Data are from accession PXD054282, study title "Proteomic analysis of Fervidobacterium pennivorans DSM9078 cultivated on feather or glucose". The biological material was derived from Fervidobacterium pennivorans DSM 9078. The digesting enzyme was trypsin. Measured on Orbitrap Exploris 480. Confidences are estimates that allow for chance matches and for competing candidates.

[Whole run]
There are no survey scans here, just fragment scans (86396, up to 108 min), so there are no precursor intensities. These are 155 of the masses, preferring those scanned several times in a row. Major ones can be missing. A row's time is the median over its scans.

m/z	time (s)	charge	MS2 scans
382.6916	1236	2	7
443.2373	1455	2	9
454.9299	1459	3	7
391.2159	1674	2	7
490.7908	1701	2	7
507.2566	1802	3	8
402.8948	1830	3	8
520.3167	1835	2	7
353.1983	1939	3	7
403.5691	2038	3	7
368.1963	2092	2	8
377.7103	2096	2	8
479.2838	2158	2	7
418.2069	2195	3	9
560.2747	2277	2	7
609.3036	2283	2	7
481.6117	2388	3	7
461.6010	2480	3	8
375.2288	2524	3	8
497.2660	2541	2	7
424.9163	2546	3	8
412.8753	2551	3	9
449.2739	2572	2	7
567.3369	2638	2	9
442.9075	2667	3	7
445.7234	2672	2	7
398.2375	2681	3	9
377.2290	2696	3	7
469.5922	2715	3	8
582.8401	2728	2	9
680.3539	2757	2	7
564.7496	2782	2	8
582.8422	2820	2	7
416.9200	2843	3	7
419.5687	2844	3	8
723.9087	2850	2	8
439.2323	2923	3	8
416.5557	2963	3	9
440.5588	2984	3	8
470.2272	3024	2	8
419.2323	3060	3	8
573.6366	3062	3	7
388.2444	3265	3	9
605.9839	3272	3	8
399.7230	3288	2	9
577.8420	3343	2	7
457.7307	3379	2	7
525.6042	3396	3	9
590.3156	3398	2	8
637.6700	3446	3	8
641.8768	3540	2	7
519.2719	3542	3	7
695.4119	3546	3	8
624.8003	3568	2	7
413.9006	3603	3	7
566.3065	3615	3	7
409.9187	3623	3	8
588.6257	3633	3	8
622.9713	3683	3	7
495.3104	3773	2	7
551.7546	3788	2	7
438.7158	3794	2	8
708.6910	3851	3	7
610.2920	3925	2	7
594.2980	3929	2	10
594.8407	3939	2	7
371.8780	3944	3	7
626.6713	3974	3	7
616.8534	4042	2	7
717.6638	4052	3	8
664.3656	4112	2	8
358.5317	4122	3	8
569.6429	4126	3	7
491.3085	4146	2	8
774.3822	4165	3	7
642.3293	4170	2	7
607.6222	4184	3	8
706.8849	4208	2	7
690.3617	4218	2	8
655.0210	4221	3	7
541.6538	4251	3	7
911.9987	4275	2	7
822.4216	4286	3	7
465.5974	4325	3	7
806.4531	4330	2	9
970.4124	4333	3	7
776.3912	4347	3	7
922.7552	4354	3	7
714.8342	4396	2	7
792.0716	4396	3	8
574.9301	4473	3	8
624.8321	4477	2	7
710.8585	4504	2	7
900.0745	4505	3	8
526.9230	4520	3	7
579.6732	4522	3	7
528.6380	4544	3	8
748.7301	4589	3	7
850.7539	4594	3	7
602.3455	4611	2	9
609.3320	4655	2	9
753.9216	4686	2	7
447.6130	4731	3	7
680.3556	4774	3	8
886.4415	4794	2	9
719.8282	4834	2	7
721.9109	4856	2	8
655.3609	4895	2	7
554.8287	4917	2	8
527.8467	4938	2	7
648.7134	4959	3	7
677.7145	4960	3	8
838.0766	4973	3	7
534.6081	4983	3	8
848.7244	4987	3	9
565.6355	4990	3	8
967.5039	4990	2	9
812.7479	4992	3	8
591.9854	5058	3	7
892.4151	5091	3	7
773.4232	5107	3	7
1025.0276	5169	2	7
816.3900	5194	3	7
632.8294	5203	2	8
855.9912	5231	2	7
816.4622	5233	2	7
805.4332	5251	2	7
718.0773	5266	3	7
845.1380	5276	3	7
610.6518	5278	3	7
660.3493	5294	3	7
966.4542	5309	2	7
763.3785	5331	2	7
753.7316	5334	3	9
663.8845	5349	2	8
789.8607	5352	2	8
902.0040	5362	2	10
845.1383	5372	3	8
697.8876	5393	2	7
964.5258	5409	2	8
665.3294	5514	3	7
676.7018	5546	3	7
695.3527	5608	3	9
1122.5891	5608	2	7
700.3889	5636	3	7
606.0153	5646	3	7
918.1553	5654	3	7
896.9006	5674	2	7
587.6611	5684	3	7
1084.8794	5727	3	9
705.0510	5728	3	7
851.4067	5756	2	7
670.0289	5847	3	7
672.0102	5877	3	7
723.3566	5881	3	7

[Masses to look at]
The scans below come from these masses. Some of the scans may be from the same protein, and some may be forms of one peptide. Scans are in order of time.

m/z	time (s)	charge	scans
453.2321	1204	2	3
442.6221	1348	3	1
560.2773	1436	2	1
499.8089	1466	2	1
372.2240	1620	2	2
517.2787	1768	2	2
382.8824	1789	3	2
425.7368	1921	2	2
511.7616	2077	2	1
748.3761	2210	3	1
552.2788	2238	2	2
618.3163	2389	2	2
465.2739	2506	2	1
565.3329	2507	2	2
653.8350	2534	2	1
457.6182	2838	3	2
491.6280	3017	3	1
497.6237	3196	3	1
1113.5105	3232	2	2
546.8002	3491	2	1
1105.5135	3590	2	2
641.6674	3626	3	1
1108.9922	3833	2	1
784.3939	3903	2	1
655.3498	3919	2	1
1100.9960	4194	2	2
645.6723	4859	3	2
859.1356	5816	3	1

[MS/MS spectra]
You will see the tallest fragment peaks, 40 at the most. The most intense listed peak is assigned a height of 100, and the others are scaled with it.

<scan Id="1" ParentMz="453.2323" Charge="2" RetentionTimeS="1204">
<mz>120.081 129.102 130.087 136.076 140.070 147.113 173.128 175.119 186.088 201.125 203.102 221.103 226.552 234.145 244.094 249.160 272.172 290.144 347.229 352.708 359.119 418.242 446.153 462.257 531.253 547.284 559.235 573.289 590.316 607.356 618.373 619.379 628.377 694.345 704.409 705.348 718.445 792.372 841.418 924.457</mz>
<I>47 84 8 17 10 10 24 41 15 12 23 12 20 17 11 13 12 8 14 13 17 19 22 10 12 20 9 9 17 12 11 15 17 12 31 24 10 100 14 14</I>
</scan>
Peak labels: 129.102 y1-H2O+, 130.087 y1-NH3+, 147.113 y1+, 173.128 a2+, 201.125 b2+, 234.145 y2+, 347.229 y3+, 359.119 int. DQD, 446.153 int. SDQD, 462.257 y4+, 559.235 b5+, 573.289 y5-NH3+, 590.316 y5+, 705.348 y6+, 792.372 y7+
Proposed sequence: ISDQDLSK
Chance of being right: 0.99
Not ruled out: none in contention

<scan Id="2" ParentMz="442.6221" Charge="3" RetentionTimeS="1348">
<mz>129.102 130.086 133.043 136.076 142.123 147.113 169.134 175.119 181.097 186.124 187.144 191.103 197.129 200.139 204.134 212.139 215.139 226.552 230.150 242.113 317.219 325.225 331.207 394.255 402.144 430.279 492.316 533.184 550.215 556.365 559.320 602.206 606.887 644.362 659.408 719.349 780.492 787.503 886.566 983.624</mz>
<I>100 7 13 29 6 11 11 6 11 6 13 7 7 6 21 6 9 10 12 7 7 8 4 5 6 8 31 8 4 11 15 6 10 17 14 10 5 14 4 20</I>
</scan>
Peak labels: 129.102 y1-H2O+, 130.086 y1-NH3+, 147.113 y1+, 186.124 y2-H2O+, 187.144 a2+, 197.129 b2-H2O+, 204.134 y2+, 215.139 b2+, 317.219 y3+, 325.225 b3-H2O+, 394.255 y8++, 492.316 y10++, 556.365 y11++, 606.887 y12++, 659.408 y7+, 787.503 y8+, 886.566 y9+, 983.624 y10+
Proposed sequence: ITKPVKGATLIGK
Chance of being right: 0.99
Not ruled out: none in contention
Apparently also in the isolation window: YC[Carbamidomethyl]EVVGR [z=2] - 175.119 y1+, 331.207 y3+, 430.279 y4+, 559.320 y5+, 719.349 y6+

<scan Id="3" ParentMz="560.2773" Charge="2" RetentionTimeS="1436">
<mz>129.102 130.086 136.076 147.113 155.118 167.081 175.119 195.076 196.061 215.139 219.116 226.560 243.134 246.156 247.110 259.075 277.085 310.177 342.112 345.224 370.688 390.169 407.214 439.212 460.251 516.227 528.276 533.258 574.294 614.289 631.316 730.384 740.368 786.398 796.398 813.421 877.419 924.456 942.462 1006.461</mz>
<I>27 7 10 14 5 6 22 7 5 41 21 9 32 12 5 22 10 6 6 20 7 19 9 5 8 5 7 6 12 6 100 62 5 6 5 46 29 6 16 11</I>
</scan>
Peak labels: 175.119 y1+, 215.139 a2+, 219.116 int. M[Oxidation]V-CO, 243.134 b2+, 246.156 y2+, 247.110 int. M[Oxidation]V, 259.075 int. EM[Oxidation]-H2O, 277.085 int. EM[Oxidation], 345.224 y3+, 390.169 b3+, 407.214 y8-CH4SO++, 439.212 y8++, 460.251 y4+, 528.276 precursor-CH4SO++, 574.294 y5+, 614.289 y6-NH3+, 631.316 y6+, 730.384 y7+, 813.421 y8-CH4SO+, 877.419 y8+, 942.462 y9-CH4SO+, 1006.461 y9+
Proposed sequence: IEM[Oxidation]VGNDVAR
Chance of being right: 0.99
Not ruled out: none in contention

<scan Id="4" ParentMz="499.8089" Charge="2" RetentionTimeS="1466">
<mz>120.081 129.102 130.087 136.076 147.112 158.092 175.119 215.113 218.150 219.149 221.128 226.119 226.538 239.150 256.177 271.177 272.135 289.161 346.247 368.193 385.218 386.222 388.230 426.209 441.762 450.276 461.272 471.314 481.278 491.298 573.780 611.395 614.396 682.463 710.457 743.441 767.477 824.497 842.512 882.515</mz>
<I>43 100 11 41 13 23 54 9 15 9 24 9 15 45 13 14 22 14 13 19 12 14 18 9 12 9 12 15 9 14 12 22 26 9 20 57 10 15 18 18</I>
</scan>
Peak labels: 158.092 y1-NH3+, 175.119 y1+, 215.113 y2-NH3+, 239.150 b2-NH3+, 256.177 b2+, 272.135 y3-NH3+, 289.161 y3+, 368.193 b3-NH3+, 385.218 b3+, 388.230 y4+, 441.762 y8-NH3++, 450.276 y8++, 481.278 b4-NH3+, 491.298 precursor-NH3++, 614.396 y6+, 682.463 a6+, 710.457 b6+, 743.441 y7+, 767.477 b7+, 824.497 b8+, 882.515 y8-NH3+
Proposed sequence: VREIIVGGR
Chance of being right: 0.99
Not ruled out: none in contention

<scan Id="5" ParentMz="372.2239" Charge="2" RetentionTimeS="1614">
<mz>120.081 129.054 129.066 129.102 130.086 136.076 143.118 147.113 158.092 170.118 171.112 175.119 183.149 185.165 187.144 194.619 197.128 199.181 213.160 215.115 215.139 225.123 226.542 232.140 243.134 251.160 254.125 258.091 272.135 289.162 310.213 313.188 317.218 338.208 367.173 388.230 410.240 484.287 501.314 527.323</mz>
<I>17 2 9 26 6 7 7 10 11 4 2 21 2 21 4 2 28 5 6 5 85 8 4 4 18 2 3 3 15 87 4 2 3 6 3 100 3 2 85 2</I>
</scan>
Against scan 4, the neutral mass is about 255.17 Da lighter. The peaks in common include scan 4's y1+, y3+ and y4+.
Peak labels: 158.092 y1-NH3+, 175.119 y1+, 185.165 int. IV-CO, 194.619 y4++, 213.160 int. IV, 215.115 y2-NH3+, 215.139 a2+, 225.123 b2-H2O+, 232.140 y2+, 243.134 b2+, 251.160 y5++, 272.135 y3-NH3+, 289.162 y3+, 338.208 b3-H2O+, 388.230 y4+, 484.287 y5-NH3+, 501.314 y5+
Proposed sequence: EIIVGGR
Chance of being right: 0.99
Not ruled out: none in contention

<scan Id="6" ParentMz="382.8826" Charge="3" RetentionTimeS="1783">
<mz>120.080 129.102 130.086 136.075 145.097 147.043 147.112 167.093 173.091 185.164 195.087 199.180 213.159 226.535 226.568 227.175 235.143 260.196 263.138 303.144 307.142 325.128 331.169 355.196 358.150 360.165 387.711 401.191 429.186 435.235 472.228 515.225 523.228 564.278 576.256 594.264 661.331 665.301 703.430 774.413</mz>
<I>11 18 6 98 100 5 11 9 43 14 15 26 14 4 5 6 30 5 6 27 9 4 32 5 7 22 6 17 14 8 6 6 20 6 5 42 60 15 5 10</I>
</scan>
Peak labels: 129.102 y1-H2O+, 130.086 y1-NH3+, 147.112 y1+, 260.196 y2+, 703.430 y6+
Proposed sequence: ISDQDLSKIK
Chance of being right: 0.90
Not ruled out: none in contention
Apparently also in the isolation window: YVIIPEKC[Carbamidomethyl]K [z=3] - 263.138 b2+, 307.142 y2+, 435.235 y3+, 564.278 y4+, 661.331 y5+, 774.413 y6+

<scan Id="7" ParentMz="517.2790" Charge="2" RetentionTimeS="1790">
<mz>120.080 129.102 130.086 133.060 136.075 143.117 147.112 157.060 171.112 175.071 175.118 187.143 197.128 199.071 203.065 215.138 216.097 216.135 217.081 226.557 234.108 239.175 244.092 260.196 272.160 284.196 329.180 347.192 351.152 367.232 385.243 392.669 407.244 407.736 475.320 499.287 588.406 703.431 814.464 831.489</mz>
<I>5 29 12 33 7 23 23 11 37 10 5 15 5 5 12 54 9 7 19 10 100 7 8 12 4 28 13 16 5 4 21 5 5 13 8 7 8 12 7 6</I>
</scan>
Compared with scan 6, the neutral mass is about 113.08 Da lighter. Shared peaks include that scan's y1+, y2+ and y6+.
Peak labels: 129.102 y1-H2O+, 130.086 y1-NH3+, 147.112 y1+, 175.071 a2+, 203.065 b2+, 260.196 y2+, 407.244 y7-H2O++, 407.736 y7-NH3++, 475.320 y4+, 588.406 y5+, 703.431 y6+, 814.464 y7-NH3+, 831.489 y7+
Proposed sequence: SDQDLSKIK
Chance of being right: 0.99
Not ruled out: none in contention

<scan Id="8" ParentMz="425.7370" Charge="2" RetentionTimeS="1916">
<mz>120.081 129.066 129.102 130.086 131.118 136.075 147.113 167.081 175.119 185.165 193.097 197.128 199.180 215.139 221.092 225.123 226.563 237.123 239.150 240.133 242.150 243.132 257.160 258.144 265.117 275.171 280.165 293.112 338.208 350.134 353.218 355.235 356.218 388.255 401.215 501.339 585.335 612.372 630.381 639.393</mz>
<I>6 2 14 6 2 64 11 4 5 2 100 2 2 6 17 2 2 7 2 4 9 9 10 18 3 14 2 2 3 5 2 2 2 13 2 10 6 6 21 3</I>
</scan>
Peak labels: 129.102 y1-H2O+, 130.086 y1-NH3+, 136.075 Imm-Y, 147.113 y1+, 193.097 a2+, 215.139 int. EI-CO, 221.092 b2+, 225.123 int. EI-H2O, 242.150 int. IQ, 243.132 int. EI, 257.160 y2-H2O+, 258.144 y2-NH3+, 265.117 int. YE-CO, 275.171 y2+, 293.112 int. YE, 338.208 int. EII-H2O, 350.134 b3+, 355.235 int. IIQ, 356.218 int. EII, 388.255 y3+, 501.339 y4+, 612.372 y5-H2O+, 630.381 y5+
Proposed sequence: GYEIIQK
Chance of being right: 0.50
Not ruled out: GYELIQK (0.50)
The I/L forms fit the peaks equally well.

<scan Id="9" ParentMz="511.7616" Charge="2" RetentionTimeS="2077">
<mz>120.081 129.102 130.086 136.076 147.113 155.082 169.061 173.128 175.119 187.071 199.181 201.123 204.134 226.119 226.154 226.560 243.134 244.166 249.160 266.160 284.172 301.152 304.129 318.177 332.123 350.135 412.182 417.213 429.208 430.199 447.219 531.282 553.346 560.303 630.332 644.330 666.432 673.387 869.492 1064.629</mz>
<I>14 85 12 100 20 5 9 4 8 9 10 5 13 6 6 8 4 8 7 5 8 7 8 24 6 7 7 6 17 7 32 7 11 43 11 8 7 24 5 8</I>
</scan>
Peak labels: 129.102 y1-H2O+, 130.086 y1-NH3+, 136.076 Imm-Y, 147.113 y1+, 169.061 b2-H2O+, 187.071 b2+, 204.134 y2+, 243.134 int. IE, 301.152 y3-NH3+, 318.177 y3+, 332.123 b3-H2O+, 350.135 b3+, 429.208 y4-H2O+, 447.219 y4+, 560.303 y5+, 673.387 y6+
Proposed sequence: EGYLIENGK
Chance of being right: 0.99
Not ruled out: none in contention

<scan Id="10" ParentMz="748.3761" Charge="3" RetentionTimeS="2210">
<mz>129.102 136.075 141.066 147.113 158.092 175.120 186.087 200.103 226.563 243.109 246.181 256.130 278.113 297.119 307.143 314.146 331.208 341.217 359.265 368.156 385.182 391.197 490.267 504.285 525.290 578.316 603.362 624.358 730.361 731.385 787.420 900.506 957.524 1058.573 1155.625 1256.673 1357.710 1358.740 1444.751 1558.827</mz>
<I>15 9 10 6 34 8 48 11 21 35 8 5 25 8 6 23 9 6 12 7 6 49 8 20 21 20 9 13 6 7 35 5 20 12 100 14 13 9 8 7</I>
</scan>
Peak labels: 136.075 Imm-Y, 158.092 a2+, 175.120 y1+, 186.087 b2+, 200.103 int. AQ, 243.109 b3+, 256.130 int. PTG, 297.119 b4-NH3+, 314.146 b4+, 331.208 y3+, 368.156 b5-NH3+, 385.182 b5+, 525.290 y5+, 578.316 y11++, 624.358 y6+, 787.420 y7+, 900.506 y8+, 957.524 y9+, 1058.573 y10+, 1155.625 y11+, 1256.673 y12+, 1357.710 y13+, 1444.751 y14+
Proposed sequence: NAGAATAQNSTTPTGIYVGHGVR
Chance of being right: 0.99
Not ruled out: none in contention

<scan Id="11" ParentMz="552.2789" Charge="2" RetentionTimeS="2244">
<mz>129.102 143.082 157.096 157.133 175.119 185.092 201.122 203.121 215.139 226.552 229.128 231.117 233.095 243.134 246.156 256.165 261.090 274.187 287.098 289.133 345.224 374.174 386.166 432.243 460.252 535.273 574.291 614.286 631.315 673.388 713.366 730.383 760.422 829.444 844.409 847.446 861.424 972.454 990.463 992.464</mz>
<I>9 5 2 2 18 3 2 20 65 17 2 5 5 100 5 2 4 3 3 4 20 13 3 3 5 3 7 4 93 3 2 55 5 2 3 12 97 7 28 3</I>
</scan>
Relative to scan 3, this peptide measures about 16.00 Da lighter. The peaks in common include scan 3's b2+, y1+, y2+, y3+, y4+, y5+, y6+ and y7+. Shifted by that mass: that scan's b3+ to 374.174, y8+ to 861.424, y9+ to 990.463.
Peak labels: 129.102 int. VG-CO, 157.096 int. VG, 175.119 y1+, 203.121 int. MV-CO, 215.139 a2+, 229.128 y2-NH3+, 231.117 int. MV, 233.095 int. EM-CO, 243.134 b2+, 246.156 y2+, 261.090 int. EM, 287.098 int. GND, 345.224 y3+, 374.174 b3+, 386.166 int. VGND, 460.252 y4+, 574.291 y5+, 614.286 y6-NH3+, 631.315 y6+, 730.383 y7+, 861.424 y8+, 972.454 y9-H2O+, 990.463 y9+
Proposed sequence: IEMVGNDVAR
Chance of being right: 0.99
Not ruled out: none in contention

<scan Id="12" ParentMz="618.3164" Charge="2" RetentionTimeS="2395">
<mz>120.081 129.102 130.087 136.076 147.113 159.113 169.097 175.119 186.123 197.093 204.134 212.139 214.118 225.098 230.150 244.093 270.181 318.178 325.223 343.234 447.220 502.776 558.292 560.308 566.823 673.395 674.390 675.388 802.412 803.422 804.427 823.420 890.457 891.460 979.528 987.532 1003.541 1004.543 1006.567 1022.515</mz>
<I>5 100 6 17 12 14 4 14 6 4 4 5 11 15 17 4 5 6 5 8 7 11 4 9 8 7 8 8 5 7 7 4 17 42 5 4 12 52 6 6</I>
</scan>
Against scan 9, this peptide measures about 213.11 Da heavier. The peaks in common include that scan's y1+, y2+, y3+, y4+ and y5+.
Peak labels: 129.102 y1-H2O+, 130.087 y1-NH3+, 136.076 Imm-Y, 147.113 y1+, 186.123 a2+, 197.093 b2-NH3+, 204.134 y2+, 214.118 b2+, 318.178 y3+, 447.220 y4+, 560.308 y5+, 1022.515 y9+
Proposed sequence: VNEGYLIENGK
Chance of being right: 0.99
Not ruled out: none in contention

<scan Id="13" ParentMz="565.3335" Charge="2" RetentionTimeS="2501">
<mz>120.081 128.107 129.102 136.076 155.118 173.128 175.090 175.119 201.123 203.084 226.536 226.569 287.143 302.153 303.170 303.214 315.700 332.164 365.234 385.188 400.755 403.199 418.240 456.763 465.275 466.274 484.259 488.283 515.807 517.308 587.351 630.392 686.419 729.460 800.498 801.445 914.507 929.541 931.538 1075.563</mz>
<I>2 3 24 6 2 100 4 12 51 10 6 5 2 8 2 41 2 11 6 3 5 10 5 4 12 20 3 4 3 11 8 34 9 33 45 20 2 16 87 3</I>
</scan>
Peak labels: 173.128 a2+, 175.119 y1+, 201.123 b2+, 456.763 y8-NH3++, 465.275 y8++, 488.283 y4+, 587.351 y5+, 686.419 y6+, 801.445 y7+, 929.541 y8+
Proposed sequence: TVKDVVEAIR
Chance of being right: 0.99
Not ruled out: none in contention

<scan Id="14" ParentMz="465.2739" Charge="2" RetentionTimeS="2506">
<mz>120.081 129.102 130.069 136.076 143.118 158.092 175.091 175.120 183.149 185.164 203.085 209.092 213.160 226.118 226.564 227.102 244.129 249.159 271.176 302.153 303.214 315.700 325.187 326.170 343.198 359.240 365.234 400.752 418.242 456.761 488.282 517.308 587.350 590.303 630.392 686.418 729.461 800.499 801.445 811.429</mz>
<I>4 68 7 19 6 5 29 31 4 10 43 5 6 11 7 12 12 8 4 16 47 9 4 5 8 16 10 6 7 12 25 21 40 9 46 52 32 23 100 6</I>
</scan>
Relative to scan 13, the neutral mass is about 200.12 Da lighter. The peaks in common include that scan's y1+, y4+, y5+, y6+ and y7+.
Peak labels: 158.092 y1-NH3+, 175.120 y1+, 226.118 b2-H2O+, 227.102 b2-NH3+, 244.129 b2+, 271.176 y2-NH3+, 325.187 b3-H2O+, 326.170 b3-NH3+, 343.198 b3+, 359.240 y3+, 456.761 precursor-NH3++, 488.282 y4+, 587.350 y5+, 686.418 y6+, 801.445 y7+
Proposed sequence: KDVVEAIR
Chance of being right: 0.99
Not ruled out: none in contention

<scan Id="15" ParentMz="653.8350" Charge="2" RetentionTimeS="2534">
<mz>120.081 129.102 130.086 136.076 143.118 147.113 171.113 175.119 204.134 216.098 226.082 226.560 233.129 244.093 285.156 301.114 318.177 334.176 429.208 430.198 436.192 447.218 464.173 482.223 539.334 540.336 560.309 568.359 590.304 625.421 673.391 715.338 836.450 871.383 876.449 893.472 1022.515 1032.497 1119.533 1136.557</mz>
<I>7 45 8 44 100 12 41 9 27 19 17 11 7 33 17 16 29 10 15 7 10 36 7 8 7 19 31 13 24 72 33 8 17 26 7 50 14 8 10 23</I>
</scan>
Relative to scan 12, the neutral mass is about 71.04 Da heavier. The peaks in common include scan 12's y1+, y2+, y3+, y4+, y5+ and y9+. Shifted by that mass: that scan's b2+ to 285.156 (b3+ here).
Peak labels: 129.102 y1-H2O+, 130.086 y1-NH3+, 136.076 Imm-Y, 143.118 a2+, 147.113 y1+, 171.113 b2+, 204.134 y2+, 216.098 int. NE-CO, 226.082 int. NE-H2O, 244.093 int. NE, 285.156 b3+, 301.114 int. NEG, 318.177 y3+, 334.176 int. GYL, 429.208 y4-H2O+, 430.198 y4-NH3+, 447.218 y4+, 560.309 y5+, 673.391 y6+, 836.450 y7+, 876.449 y8-NH3+, 893.472 y8+, 1022.515 y9+, 1119.533 y10-NH3+, 1136.557 y10+
Proposed sequence: AVNEGYLIENGK
Chance of being right: 0.99
Not ruled out: none in contention

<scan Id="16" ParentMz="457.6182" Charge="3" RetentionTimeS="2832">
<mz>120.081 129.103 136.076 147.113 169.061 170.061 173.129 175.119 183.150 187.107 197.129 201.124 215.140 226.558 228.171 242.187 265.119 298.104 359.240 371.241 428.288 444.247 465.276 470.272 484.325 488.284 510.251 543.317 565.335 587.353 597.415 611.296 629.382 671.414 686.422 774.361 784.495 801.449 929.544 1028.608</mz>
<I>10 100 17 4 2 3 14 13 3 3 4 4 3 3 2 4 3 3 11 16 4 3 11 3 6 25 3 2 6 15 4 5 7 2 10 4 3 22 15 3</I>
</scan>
Against scan 13, this peptide measures about 241.18 Da heavier. Recurring here: that scan's y1+, y4+, y5+, y6+, y7+, y8+ and y8++.
Peak labels: 175.119 y1+, 242.187 b2+, 359.240 y3+, 444.247 int. TVKD, 465.276 y8++, 470.272 y4-H2O+, 488.284 y4+, 565.335 y10++, 587.353 y5+, 629.382 y11++, 686.422 y6+, 784.495 b7+, 801.449 y7+, 929.544 y8+, 1028.608 y9+
Proposed sequence: IKTVKDVVEAIR
Chance of being right: 0.99
Not ruled out: none in contention

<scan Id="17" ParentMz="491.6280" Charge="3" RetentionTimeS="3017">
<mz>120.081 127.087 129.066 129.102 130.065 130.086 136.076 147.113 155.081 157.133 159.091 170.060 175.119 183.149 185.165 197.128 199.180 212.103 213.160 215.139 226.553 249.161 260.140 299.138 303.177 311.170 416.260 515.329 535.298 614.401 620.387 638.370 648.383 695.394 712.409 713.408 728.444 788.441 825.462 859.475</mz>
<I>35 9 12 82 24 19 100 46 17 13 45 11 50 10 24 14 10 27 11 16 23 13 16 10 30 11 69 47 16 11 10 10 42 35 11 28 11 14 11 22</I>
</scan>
Peak labels: 175.119 y1+, 185.165 a2+, 213.160 b2+, 303.177 y3+, 311.170 int. PNV, 416.260 y4+, 515.329 y5+, 535.298 b5+, 614.401 y6+, 620.387 a6+, 648.383 b6+, 728.444 y7+, 859.475 b8+
Proposed sequence: LVHQGIPNVVIGAR
Chance of being right: 0.99
Not ruled out: none in contention

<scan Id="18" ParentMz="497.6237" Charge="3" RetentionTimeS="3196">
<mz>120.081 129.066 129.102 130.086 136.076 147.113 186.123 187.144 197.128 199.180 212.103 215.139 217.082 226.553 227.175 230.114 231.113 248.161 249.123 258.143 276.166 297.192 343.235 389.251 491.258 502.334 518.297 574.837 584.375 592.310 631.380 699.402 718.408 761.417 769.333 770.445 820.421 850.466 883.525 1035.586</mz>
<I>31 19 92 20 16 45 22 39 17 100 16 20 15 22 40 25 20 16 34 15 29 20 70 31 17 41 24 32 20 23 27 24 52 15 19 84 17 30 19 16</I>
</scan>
Peak labels: 129.066 b2+, 129.102 y1-H2O+, 130.086 y1-NH3+, 136.076 Imm-Y, 147.113 y1+, 212.103 b3-H2O+, 230.114 b3+, 258.143 y2-NH3+, 518.297 y9++, 574.837 y10++, 631.380 y11++, 850.466 y7+, 1035.586 y9+
Proposed sequence: GATLIGKGYEIIQK
Chance of being right: 0.90
Not ruled out: none in contention

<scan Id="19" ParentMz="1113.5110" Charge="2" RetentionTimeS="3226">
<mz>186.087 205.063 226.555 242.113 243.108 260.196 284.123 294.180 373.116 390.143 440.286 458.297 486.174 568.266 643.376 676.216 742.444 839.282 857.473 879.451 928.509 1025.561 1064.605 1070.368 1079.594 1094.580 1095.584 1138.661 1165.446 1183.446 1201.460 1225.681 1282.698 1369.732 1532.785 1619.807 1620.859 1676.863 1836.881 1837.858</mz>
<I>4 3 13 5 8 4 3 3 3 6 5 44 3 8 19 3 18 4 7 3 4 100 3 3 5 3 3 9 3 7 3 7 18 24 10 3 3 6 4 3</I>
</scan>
Peak labels: 186.087 b2+, 205.063 int. GM[Oxidation], 243.108 b3+, 260.196 y2+, 284.123 int. PAD, 373.116 b4-NH3+, 390.143 b4+, 440.286 y4-H2O+, 458.297 y4+, 486.174 b5-CH4SO+, 643.376 y6+, 676.216 b7-H2O+, 742.444 y7+, 839.282 b8-H2O+, 857.473 y8+, 928.509 y9+, 1025.561 y10+, 1070.368 b11-H2O+, 1183.446 b12-H2O+, 1201.460 b12+, 1225.681 y12+, 1282.698 y13+, 1369.732 y14+, 1532.785 y15+, 1836.881 y18+
Proposed sequence: GQGM[Oxidation]C[Carbamidomethyl]GSYSGSIPADVGQPTIK
Chance of being right: 0.99
Not ruled out: none in contention

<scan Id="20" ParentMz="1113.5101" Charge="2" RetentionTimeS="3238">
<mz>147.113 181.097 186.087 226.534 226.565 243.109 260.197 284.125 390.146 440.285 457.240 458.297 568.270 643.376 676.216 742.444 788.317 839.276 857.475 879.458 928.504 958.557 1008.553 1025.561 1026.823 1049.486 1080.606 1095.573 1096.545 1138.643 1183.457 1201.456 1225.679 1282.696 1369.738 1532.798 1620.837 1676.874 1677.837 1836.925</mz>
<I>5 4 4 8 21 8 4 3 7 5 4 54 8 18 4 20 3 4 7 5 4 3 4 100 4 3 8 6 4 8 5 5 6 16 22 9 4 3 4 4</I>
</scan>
Same precursor as scan 19 and at about the same time. Shared peaks include scan 19's y7+, y8+, y9+, y10+, y12+, y13+, y14+ and y15+.
Peak labels: 147.113 y1+, 186.087 b2+, 243.109 b3+, 260.197 y2+, 284.125 int. PAD, 390.146 b4+, 440.285 y4-H2O+, 458.297 y4+, 568.270 int. PADVGQ, 643.376 y6+, 676.216 b7-H2O+, 742.444 y7+, 839.276 b8-H2O+, 857.475 y8+, 928.504 y9+, 1008.553 y10-NH3+, 1025.561 y10+, 1138.643 y11+, 1183.457 b12-H2O+, 1201.456 b12+, 1225.679 y12+, 1282.696 y13+, 1369.738 y14+, 1532.798 y15+, 1676.874 y17+
Proposed sequence: GQGM[Oxidation]C[Carbamidomethyl]GSYSGSIPADVGQPTIK
Chance of being right: 0.99
Not ruled out: none in contention

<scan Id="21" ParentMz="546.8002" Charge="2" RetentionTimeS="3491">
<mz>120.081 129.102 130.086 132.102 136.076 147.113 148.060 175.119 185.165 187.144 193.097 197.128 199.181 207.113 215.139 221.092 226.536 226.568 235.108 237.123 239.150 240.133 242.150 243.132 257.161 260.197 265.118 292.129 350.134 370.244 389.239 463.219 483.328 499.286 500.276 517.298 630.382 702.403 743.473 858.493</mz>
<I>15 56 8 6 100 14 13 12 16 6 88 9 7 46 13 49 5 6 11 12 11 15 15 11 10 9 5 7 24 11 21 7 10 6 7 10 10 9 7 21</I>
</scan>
Peak labels: 136.076 Imm-Y, 148.060 y1+, 193.097 a2+, 221.092 b2+, 242.150 int. IQ, 243.132 y2-H2O+, 257.161 int. QK, 350.134 b3+, 370.244 int. IQK, 389.239 y3+, 463.219 b4+, 483.328 int. IIQK, 499.286 y4-H2O+, 500.276 y4-NH3+, 517.298 y4+, 630.382 y5+, 743.473 y6+
Proposed sequence: GYEIIQKIE
Chance of being right: 0.99
Not ruled out: none in contention

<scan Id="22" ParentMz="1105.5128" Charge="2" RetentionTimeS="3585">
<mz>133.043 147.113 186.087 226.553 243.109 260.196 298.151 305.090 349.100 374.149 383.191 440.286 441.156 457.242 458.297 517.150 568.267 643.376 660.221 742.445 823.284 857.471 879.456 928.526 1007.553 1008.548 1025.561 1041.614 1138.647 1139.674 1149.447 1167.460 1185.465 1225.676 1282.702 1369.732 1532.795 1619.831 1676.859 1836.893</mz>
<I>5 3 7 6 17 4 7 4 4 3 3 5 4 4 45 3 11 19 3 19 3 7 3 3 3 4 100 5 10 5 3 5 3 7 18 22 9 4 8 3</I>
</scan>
Against scan 20, the neutral mass is about 15.99 Da lighter. Recurring here: that scan's y8+, y10+, y11+, y12+, y13+, y14+, y15+ and y17+. Shifted by that mass: scan 20's b4+ to 374.149, b12+ to 1185.465.
Peak labels: 133.043 Imm-C(cam), 147.113 y1+, 186.087 b2+, 243.109 b3+, 260.196 y2+, 305.090 int. C[Carbamidomethyl]GS, 349.100 int. GMC[Carbamidomethyl], 374.149 b4+, 383.191 int. PADV, 440.286 y4-H2O+, 458.297 y4+, 517.150 b5-NH3+, 643.376 y6+, 660.221 b7-H2O+, 742.445 y7+, 823.284 b8-H2O+, 857.471 y8+, 1007.553 y10-H2O+, 1025.561 y10+, 1138.647 y11+, 1167.460 b12-H2O+, 1185.465 b12+, 1225.676 y12+, 1282.702 y13+, 1369.732 y14+, 1532.795 y15+, 1619.831 y16+, 1676.859 y17+, 1836.893 y18+
Proposed sequence: GQGMC[Carbamidomethyl]GSYSGSIPADVGQPTIK
Chance of being right: 0.99
Not ruled out: none in contention

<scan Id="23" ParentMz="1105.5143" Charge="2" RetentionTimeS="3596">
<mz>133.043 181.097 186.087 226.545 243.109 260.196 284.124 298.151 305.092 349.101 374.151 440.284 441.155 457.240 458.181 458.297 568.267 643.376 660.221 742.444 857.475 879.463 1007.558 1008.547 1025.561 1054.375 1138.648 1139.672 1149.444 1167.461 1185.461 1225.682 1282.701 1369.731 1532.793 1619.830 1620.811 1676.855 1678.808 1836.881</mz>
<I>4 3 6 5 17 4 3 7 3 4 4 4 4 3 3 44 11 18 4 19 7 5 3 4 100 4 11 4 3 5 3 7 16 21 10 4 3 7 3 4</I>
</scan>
Same precursor as scan 22 and at about the same time. Shared peaks include that scan's y11+, y12+, y13+, y14+, y15+, y16+, y17+ and y18+.
Peak labels: 133.043 Imm-C(cam), 186.087 b2+, 243.109 b3+, 260.196 y2+, 284.124 int. PAD, 305.092 int. C[Carbamidomethyl]GS, 349.101 int. GMC[Carbamidomethyl], 374.151 b4+, 440.284 y4-H2O+, 458.297 y4+, 643.376 y6+, 660.221 b7-H2O+, 742.444 y7+, 857.475 y8+, 1007.558 y10-H2O+, 1008.547 y10-NH3+, 1025.561 y10+, 1054.375 b11-H2O+, 1138.648 y11+, 1167.461 b12-H2O+, 1185.461 b12+, 1225.682 y12+, 1282.701 y13+, 1369.731 y14+, 1532.793 y15+, 1619.830 y16+, 1676.855 y17+, 1836.881 y18+
Proposed sequence: GQGMC[Carbamidomethyl]GSYSGSIPADVGQPTIK
Chance of being right: 0.99
Not ruled out: none in contention

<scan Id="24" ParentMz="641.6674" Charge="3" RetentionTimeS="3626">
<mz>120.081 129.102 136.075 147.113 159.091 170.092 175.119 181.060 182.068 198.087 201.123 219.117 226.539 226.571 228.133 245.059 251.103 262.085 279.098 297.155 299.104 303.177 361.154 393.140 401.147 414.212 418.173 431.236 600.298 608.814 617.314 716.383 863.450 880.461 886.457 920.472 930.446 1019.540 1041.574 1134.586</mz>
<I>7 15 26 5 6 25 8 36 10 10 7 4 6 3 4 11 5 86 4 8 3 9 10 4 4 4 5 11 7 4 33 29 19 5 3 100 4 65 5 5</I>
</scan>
Peak labels: 129.102 y1-H2O+, 136.075 Imm-Y, 147.113 y1+, 251.103 a2+, 279.098 b2+, 393.140 b3+, 880.461 y16++, 1134.586 y10+
Proposed sequence: YDNVIAISDKC[Carbamidomethyl]EVGVIK
Chance of being right: 0.90
Not ruled out: none in contention
Apparently also in the isolation window: NM[Oxidation]VGFVWQGAR [z=2] - 175.119 y1+, 262.085 b2+, 303.177 y3+, 361.154 b3+, 418.173 b4+, 431.236 y4+, 617.314 y5+, 716.383 y6+, 863.450 y7+, 920.472 y8+, 1019.540 y9+

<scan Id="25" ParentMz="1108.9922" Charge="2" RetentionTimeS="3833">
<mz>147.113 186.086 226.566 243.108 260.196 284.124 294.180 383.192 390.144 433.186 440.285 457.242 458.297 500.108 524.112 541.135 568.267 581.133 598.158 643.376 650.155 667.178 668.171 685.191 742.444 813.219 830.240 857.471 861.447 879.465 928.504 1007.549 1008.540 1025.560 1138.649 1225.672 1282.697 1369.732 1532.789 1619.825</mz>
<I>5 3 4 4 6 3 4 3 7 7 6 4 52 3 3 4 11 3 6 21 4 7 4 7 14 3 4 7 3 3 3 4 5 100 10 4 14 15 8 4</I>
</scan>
Relative to scan 20, the neutral mass is about 9.04 Da lighter. Recurring here: scan 20's y8+, y9+, y10+, y11+, y12+, y13+, y14+ and y15+.
Peak labels: 147.113 y1+, 186.086 b2+, 243.108 b3+, 260.196 y2+, 284.124 int. PAD, 383.192 int. PADV, 390.144 b4+, 440.285 y4-H2O+, 458.297 y4+, 524.112 b5-NH3+, 541.135 b5+, 568.267 int. PADVGQ, 581.133 b6-NH3+, 598.158 b6+, 643.376 y6+, 667.178 b7-H2O+, 685.191 b7+, 742.444 y7+, 830.240 b8-H2O+, 857.471 y8+, 928.504 y9+, 1007.549 y10-H2O+, 1008.540 y10-NH3+, 1025.560 y10+, 1138.649 y11+, 1225.672 y12+, 1282.697 y13+, 1369.732 y14+, 1532.789 y15+, 1619.825 y16+
Proposed sequence: GQGM[Oxidation]C[Trioxidation]GSYSGSIPADVGQPTIK
Chance of being right: 0.90
Not ruled out: none in contention

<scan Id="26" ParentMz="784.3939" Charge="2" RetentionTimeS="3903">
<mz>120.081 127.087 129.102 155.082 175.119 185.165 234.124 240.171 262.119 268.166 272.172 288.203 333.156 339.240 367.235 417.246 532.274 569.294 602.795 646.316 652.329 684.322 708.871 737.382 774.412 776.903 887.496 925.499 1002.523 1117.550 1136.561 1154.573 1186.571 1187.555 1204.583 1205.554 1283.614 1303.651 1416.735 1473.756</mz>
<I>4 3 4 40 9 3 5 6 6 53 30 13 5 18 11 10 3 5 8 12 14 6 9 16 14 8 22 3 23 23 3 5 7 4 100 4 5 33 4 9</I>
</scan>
Peak labels: 120.081 Imm-F, 129.102 y1-H2O+, 234.124 a2+, 262.119 b2+, 333.156 b3+, 1136.561 y10+
Proposed sequence: NFAVNEGYLIENGK
Chance of being right: 0.30
Not ruled out: none in contention

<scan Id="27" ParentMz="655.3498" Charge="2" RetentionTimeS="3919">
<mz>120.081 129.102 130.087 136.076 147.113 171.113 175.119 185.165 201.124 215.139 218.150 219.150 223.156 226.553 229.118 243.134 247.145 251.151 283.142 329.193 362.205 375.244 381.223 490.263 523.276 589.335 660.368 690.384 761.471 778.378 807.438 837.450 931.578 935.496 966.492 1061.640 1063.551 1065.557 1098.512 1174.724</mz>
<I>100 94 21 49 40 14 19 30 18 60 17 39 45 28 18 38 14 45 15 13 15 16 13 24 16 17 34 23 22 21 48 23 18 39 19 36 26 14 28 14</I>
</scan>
Peak labels: nothing assigned
Proposed sequence: unidentified
Some peaks fit a peptide that may have been co-isolated: ELVEFSLQTNK [z=2] - 147.113 y1+, 243.134 b2+, 362.205 y3+, 490.263 y4+, 837.450 y7+, 966.492 y8+, 1065.557 y9+

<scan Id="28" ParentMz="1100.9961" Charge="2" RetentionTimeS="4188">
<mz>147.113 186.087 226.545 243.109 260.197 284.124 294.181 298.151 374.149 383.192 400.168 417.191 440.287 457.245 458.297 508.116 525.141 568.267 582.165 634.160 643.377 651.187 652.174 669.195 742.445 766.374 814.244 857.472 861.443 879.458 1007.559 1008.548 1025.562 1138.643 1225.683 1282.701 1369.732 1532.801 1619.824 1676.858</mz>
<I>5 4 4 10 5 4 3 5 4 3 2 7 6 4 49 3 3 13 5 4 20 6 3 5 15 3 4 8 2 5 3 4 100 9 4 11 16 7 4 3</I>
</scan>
Compared with scan 22, this peptide measures about 9.03 Da lighter. The peaks in common include scan 22's y10+, y11+, y12+, y13+, y14+, y15+, y16+ and y17+.
Peak labels: 147.113 y1+, 186.087 b2+, 243.109 b3+, 260.197 y2+, 284.124 int. PAD, 374.149 b4+, 383.192 int. PADV, 440.287 y4-H2O+, 458.297 y4+, 508.116 b5-NH3+, 525.141 b5+, 582.165 b6+, 643.377 y6+, 651.187 b7-H2O+, 652.174 b7-NH3+, 669.195 b7+, 742.445 y7+, 814.244 b8-H2O+, 857.472 y8+, 1007.559 y10-H2O+, 1025.562 y10+, 1138.643 y11+, 1225.683 y12+, 1282.701 y13+, 1369.732 y14+, 1532.801 y15+, 1619.824 y16+, 1676.858 y17+
Proposed sequence: GQGMC[Trioxidation]GSYSGSIPADVGQPTIK
Chance of being right: 0.90
Not ruled out: none in contention

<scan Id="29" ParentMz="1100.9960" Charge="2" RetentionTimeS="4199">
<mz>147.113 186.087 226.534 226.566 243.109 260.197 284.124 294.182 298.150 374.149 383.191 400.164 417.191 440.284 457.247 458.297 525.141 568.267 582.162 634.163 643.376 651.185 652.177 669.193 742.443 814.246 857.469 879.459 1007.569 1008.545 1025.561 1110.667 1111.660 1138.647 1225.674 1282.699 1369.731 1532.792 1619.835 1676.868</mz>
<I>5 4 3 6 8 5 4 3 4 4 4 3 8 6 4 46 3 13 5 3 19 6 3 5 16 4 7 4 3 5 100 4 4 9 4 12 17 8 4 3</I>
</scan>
Same precursor as scan 28 and at about the same time. Recurring here: that scan's y8+, y10+, y11+, y12+, y13+, y14+, y15+ and y16+.
Peak labels: 147.113 y1+, 186.087 b2+, 243.109 b3+, 260.197 y2+, 284.124 int. PAD, 374.149 b4+, 383.191 int. PADV, 440.284 y4-H2O+, 458.297 y4+, 525.141 b5+, 582.162 b6+, 643.376 y6+, 651.185 b7-H2O+, 652.177 b7-NH3+, 669.193 b7+, 742.443 y7+, 814.246 b8-H2O+, 857.469 y8+, 1008.545 y10-NH3+, 1025.561 y10+, 1138.647 y11+, 1225.674 y12+, 1282.699 y13+, 1369.731 y14+, 1532.792 y15+, 1619.835 y16+
Proposed sequence: GQGMC[Trioxidation]GSYSGSIPADVGQPTIK
Chance of being right: 0.90
Not ruled out: none in contention

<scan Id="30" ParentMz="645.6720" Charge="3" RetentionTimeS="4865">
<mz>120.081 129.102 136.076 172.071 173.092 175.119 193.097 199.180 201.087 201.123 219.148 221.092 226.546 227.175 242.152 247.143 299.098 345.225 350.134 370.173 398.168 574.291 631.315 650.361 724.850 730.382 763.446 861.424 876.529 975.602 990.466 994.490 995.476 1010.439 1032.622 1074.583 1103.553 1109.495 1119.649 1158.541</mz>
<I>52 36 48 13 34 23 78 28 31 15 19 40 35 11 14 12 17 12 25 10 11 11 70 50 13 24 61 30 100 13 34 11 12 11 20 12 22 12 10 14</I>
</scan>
Compared with scan 11, the neutral mass is about 831.45 Da heavier. Shared peaks include scan 11's y1+, y3+, y5+, y6+, y7+, y8+ and y9+. Shifted by that mass: that scan's b2+ to 1074.583 (b9+ here).
Peak labels: 136.076 Imm-Y, 175.119 y1+, 193.097 a2+, 221.092 b2+, 345.225 y3+, 350.134 b3+, 574.291 y5+, 631.315 y6+, 730.382 y7+, 861.424 y8+, 990.466 y9+, 1074.583 b9+, 1103.553 y10+
Proposed sequence: GYEIIQKIEMVGNDVAR
Chance of being right: 0.99
Not ruled out: none in contention
Apparently also in the isolation window: GNSGVILSQIFR [z=2] - 172.071 b2+, 650.361 y5+, 763.446 y6+, 876.529 y7+, 975.602 y8+, 1032.622 y9+, 1119.649 y10+

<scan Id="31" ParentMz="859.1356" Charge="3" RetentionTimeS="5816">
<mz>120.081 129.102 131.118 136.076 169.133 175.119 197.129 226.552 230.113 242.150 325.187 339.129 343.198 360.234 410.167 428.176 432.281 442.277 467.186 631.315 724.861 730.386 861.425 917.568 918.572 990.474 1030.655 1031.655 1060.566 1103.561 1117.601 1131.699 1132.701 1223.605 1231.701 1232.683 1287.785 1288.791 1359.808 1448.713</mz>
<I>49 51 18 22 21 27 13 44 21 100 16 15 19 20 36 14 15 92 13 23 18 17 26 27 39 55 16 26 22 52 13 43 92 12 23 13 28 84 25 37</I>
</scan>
Relative to scan 30, this peptide measures about 640.39 Da heavier. Recurring here: scan 30's y1+, y6+, y7+, y8+, y9+ and y10+.
Peak labels: 136.076 Imm-Y, 175.119 y1+, 230.113 b3+, 325.187 b4-H2O+, 343.198 b4+, 631.315 y6+, 730.386 y7+, 861.425 y8+, 990.474 y9+, 1060.566 y19++, 1103.561 y10+
Proposed sequence: GATLIGKGYEIIQKIEMVGNDVAR
Chance of being right: 0.90
Not ruled out: none in contention
Apparently also in the isolation window: DGPSAGVTITTALVSVVK [z=2] - 428.176 b5+, 432.281 y4+, 917.568 y9+, 1030.655 y10+, 1131.699 y11+, 1287.785 y13+

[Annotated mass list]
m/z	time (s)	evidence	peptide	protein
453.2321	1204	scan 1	ISDQDLSK	acpP
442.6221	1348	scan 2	ITKPVKGATLIGK	Zn-dependent protease-like protein (H9UEL5)
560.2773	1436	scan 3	IEM[Oxidation]VGNDVAR	Zn-dependent protease-like protein (H9UEL5)
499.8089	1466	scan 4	VREIIVGGR	Zn-dependent protease-like protein (H9UEL5)
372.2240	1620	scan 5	EIIVGGR	Zn-dependent protease-like protein (H9UEL5)
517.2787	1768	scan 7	SDQDLSKIK	acpP
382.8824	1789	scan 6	ISDQDLSKIK	acpP
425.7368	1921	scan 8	GYEIIQK (I or L uncertain)	Zn-dependent protease-like protein (H9UEL5)
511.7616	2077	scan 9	EGYLIENGK	Zn-dependent protease-like protein (H9UEL5)
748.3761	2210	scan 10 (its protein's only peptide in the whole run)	NAGAATAQNSTTPTGIYVGHGVR	Flagellar basal-body rod protein FlgG (H9UD05) (rests on one peptide)
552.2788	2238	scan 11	IEMVGNDVAR	Zn-dependent protease-like protein (H9UEL5)
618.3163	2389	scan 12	VNEGYLIENGK	Zn-dependent protease-like protein (H9UEL5)
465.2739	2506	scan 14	KDVVEAIR	acpP
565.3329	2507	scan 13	TVKDVVEAIR	acpP
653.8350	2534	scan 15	AVNEGYLIENGK	Zn-dependent protease-like protein (H9UEL5)
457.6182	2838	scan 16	IKTVKDVVEAIR	acpP
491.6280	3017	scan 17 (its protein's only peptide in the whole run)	LVHQGIPNVVIGAR	Transcriptional regulator (H9UCS3) (rests on one peptide)
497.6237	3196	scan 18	GATLIGKGYEIIQK	Zn-dependent protease-like protein (H9UEL5)
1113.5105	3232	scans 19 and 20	GQGM[Oxidation]C[Carbamidomethyl]GSYSGSIPADVGQPTIK	Zn-dependent protease-like protein (H9UEL5)
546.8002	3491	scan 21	GYEIIQKIE	Zn-dependent protease-like protein (H9UEL5)
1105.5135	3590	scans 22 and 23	GQGMC[Carbamidomethyl]GSYSGSIPADVGQPTIK	Zn-dependent protease-like protein (H9UEL5)
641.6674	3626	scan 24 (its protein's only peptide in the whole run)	YDNVIAISDKC[Carbamidomethyl]EVGVIK	Thiamine diphosphokinase (H9UCY7) (rests on one peptide)
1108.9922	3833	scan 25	GQGM[Oxidation]C[Trioxidation]GSYSGSIPADVGQPTIK	Zn-dependent protease-like protein (H9UEL5)
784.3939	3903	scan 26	NFAVNEGYLIENGK (only a guess)	Zn-dependent protease-like protein (H9UEL5), if the peptide is right
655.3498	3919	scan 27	not assigned	-
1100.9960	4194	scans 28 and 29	GQGMC[Trioxidation]GSYSGSIPADVGQPTIK	Zn-dependent protease-like protein (H9UEL5)
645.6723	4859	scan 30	GYEIIQKIEMVGNDVAR	Zn-dependent protease-like protein (H9UEL5)
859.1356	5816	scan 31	GATLIGKGYEIIQKIEMVGNDVAR	Zn-dependent protease-like protein (H9UEL5)

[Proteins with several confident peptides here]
- Scans 1, 6, 7, 13, 14 and 16: 6 peptides of Acyl carrier protein (acpP, H9UBW2). These scans cover residues 54-73 of its 76 residues.
- Scans 2, 3, 4, 5, 8, 9, 11, 12, 15, 18, 19, 20, 21, 22, 23, 25, 28, 29, 30 and 31: 13 peptides of Zn-dependent protease-like protein (Ferpe_1909, H9UEL5). These scans cover residues 391-463 of its 465 residues. Scan 26 may belong here too.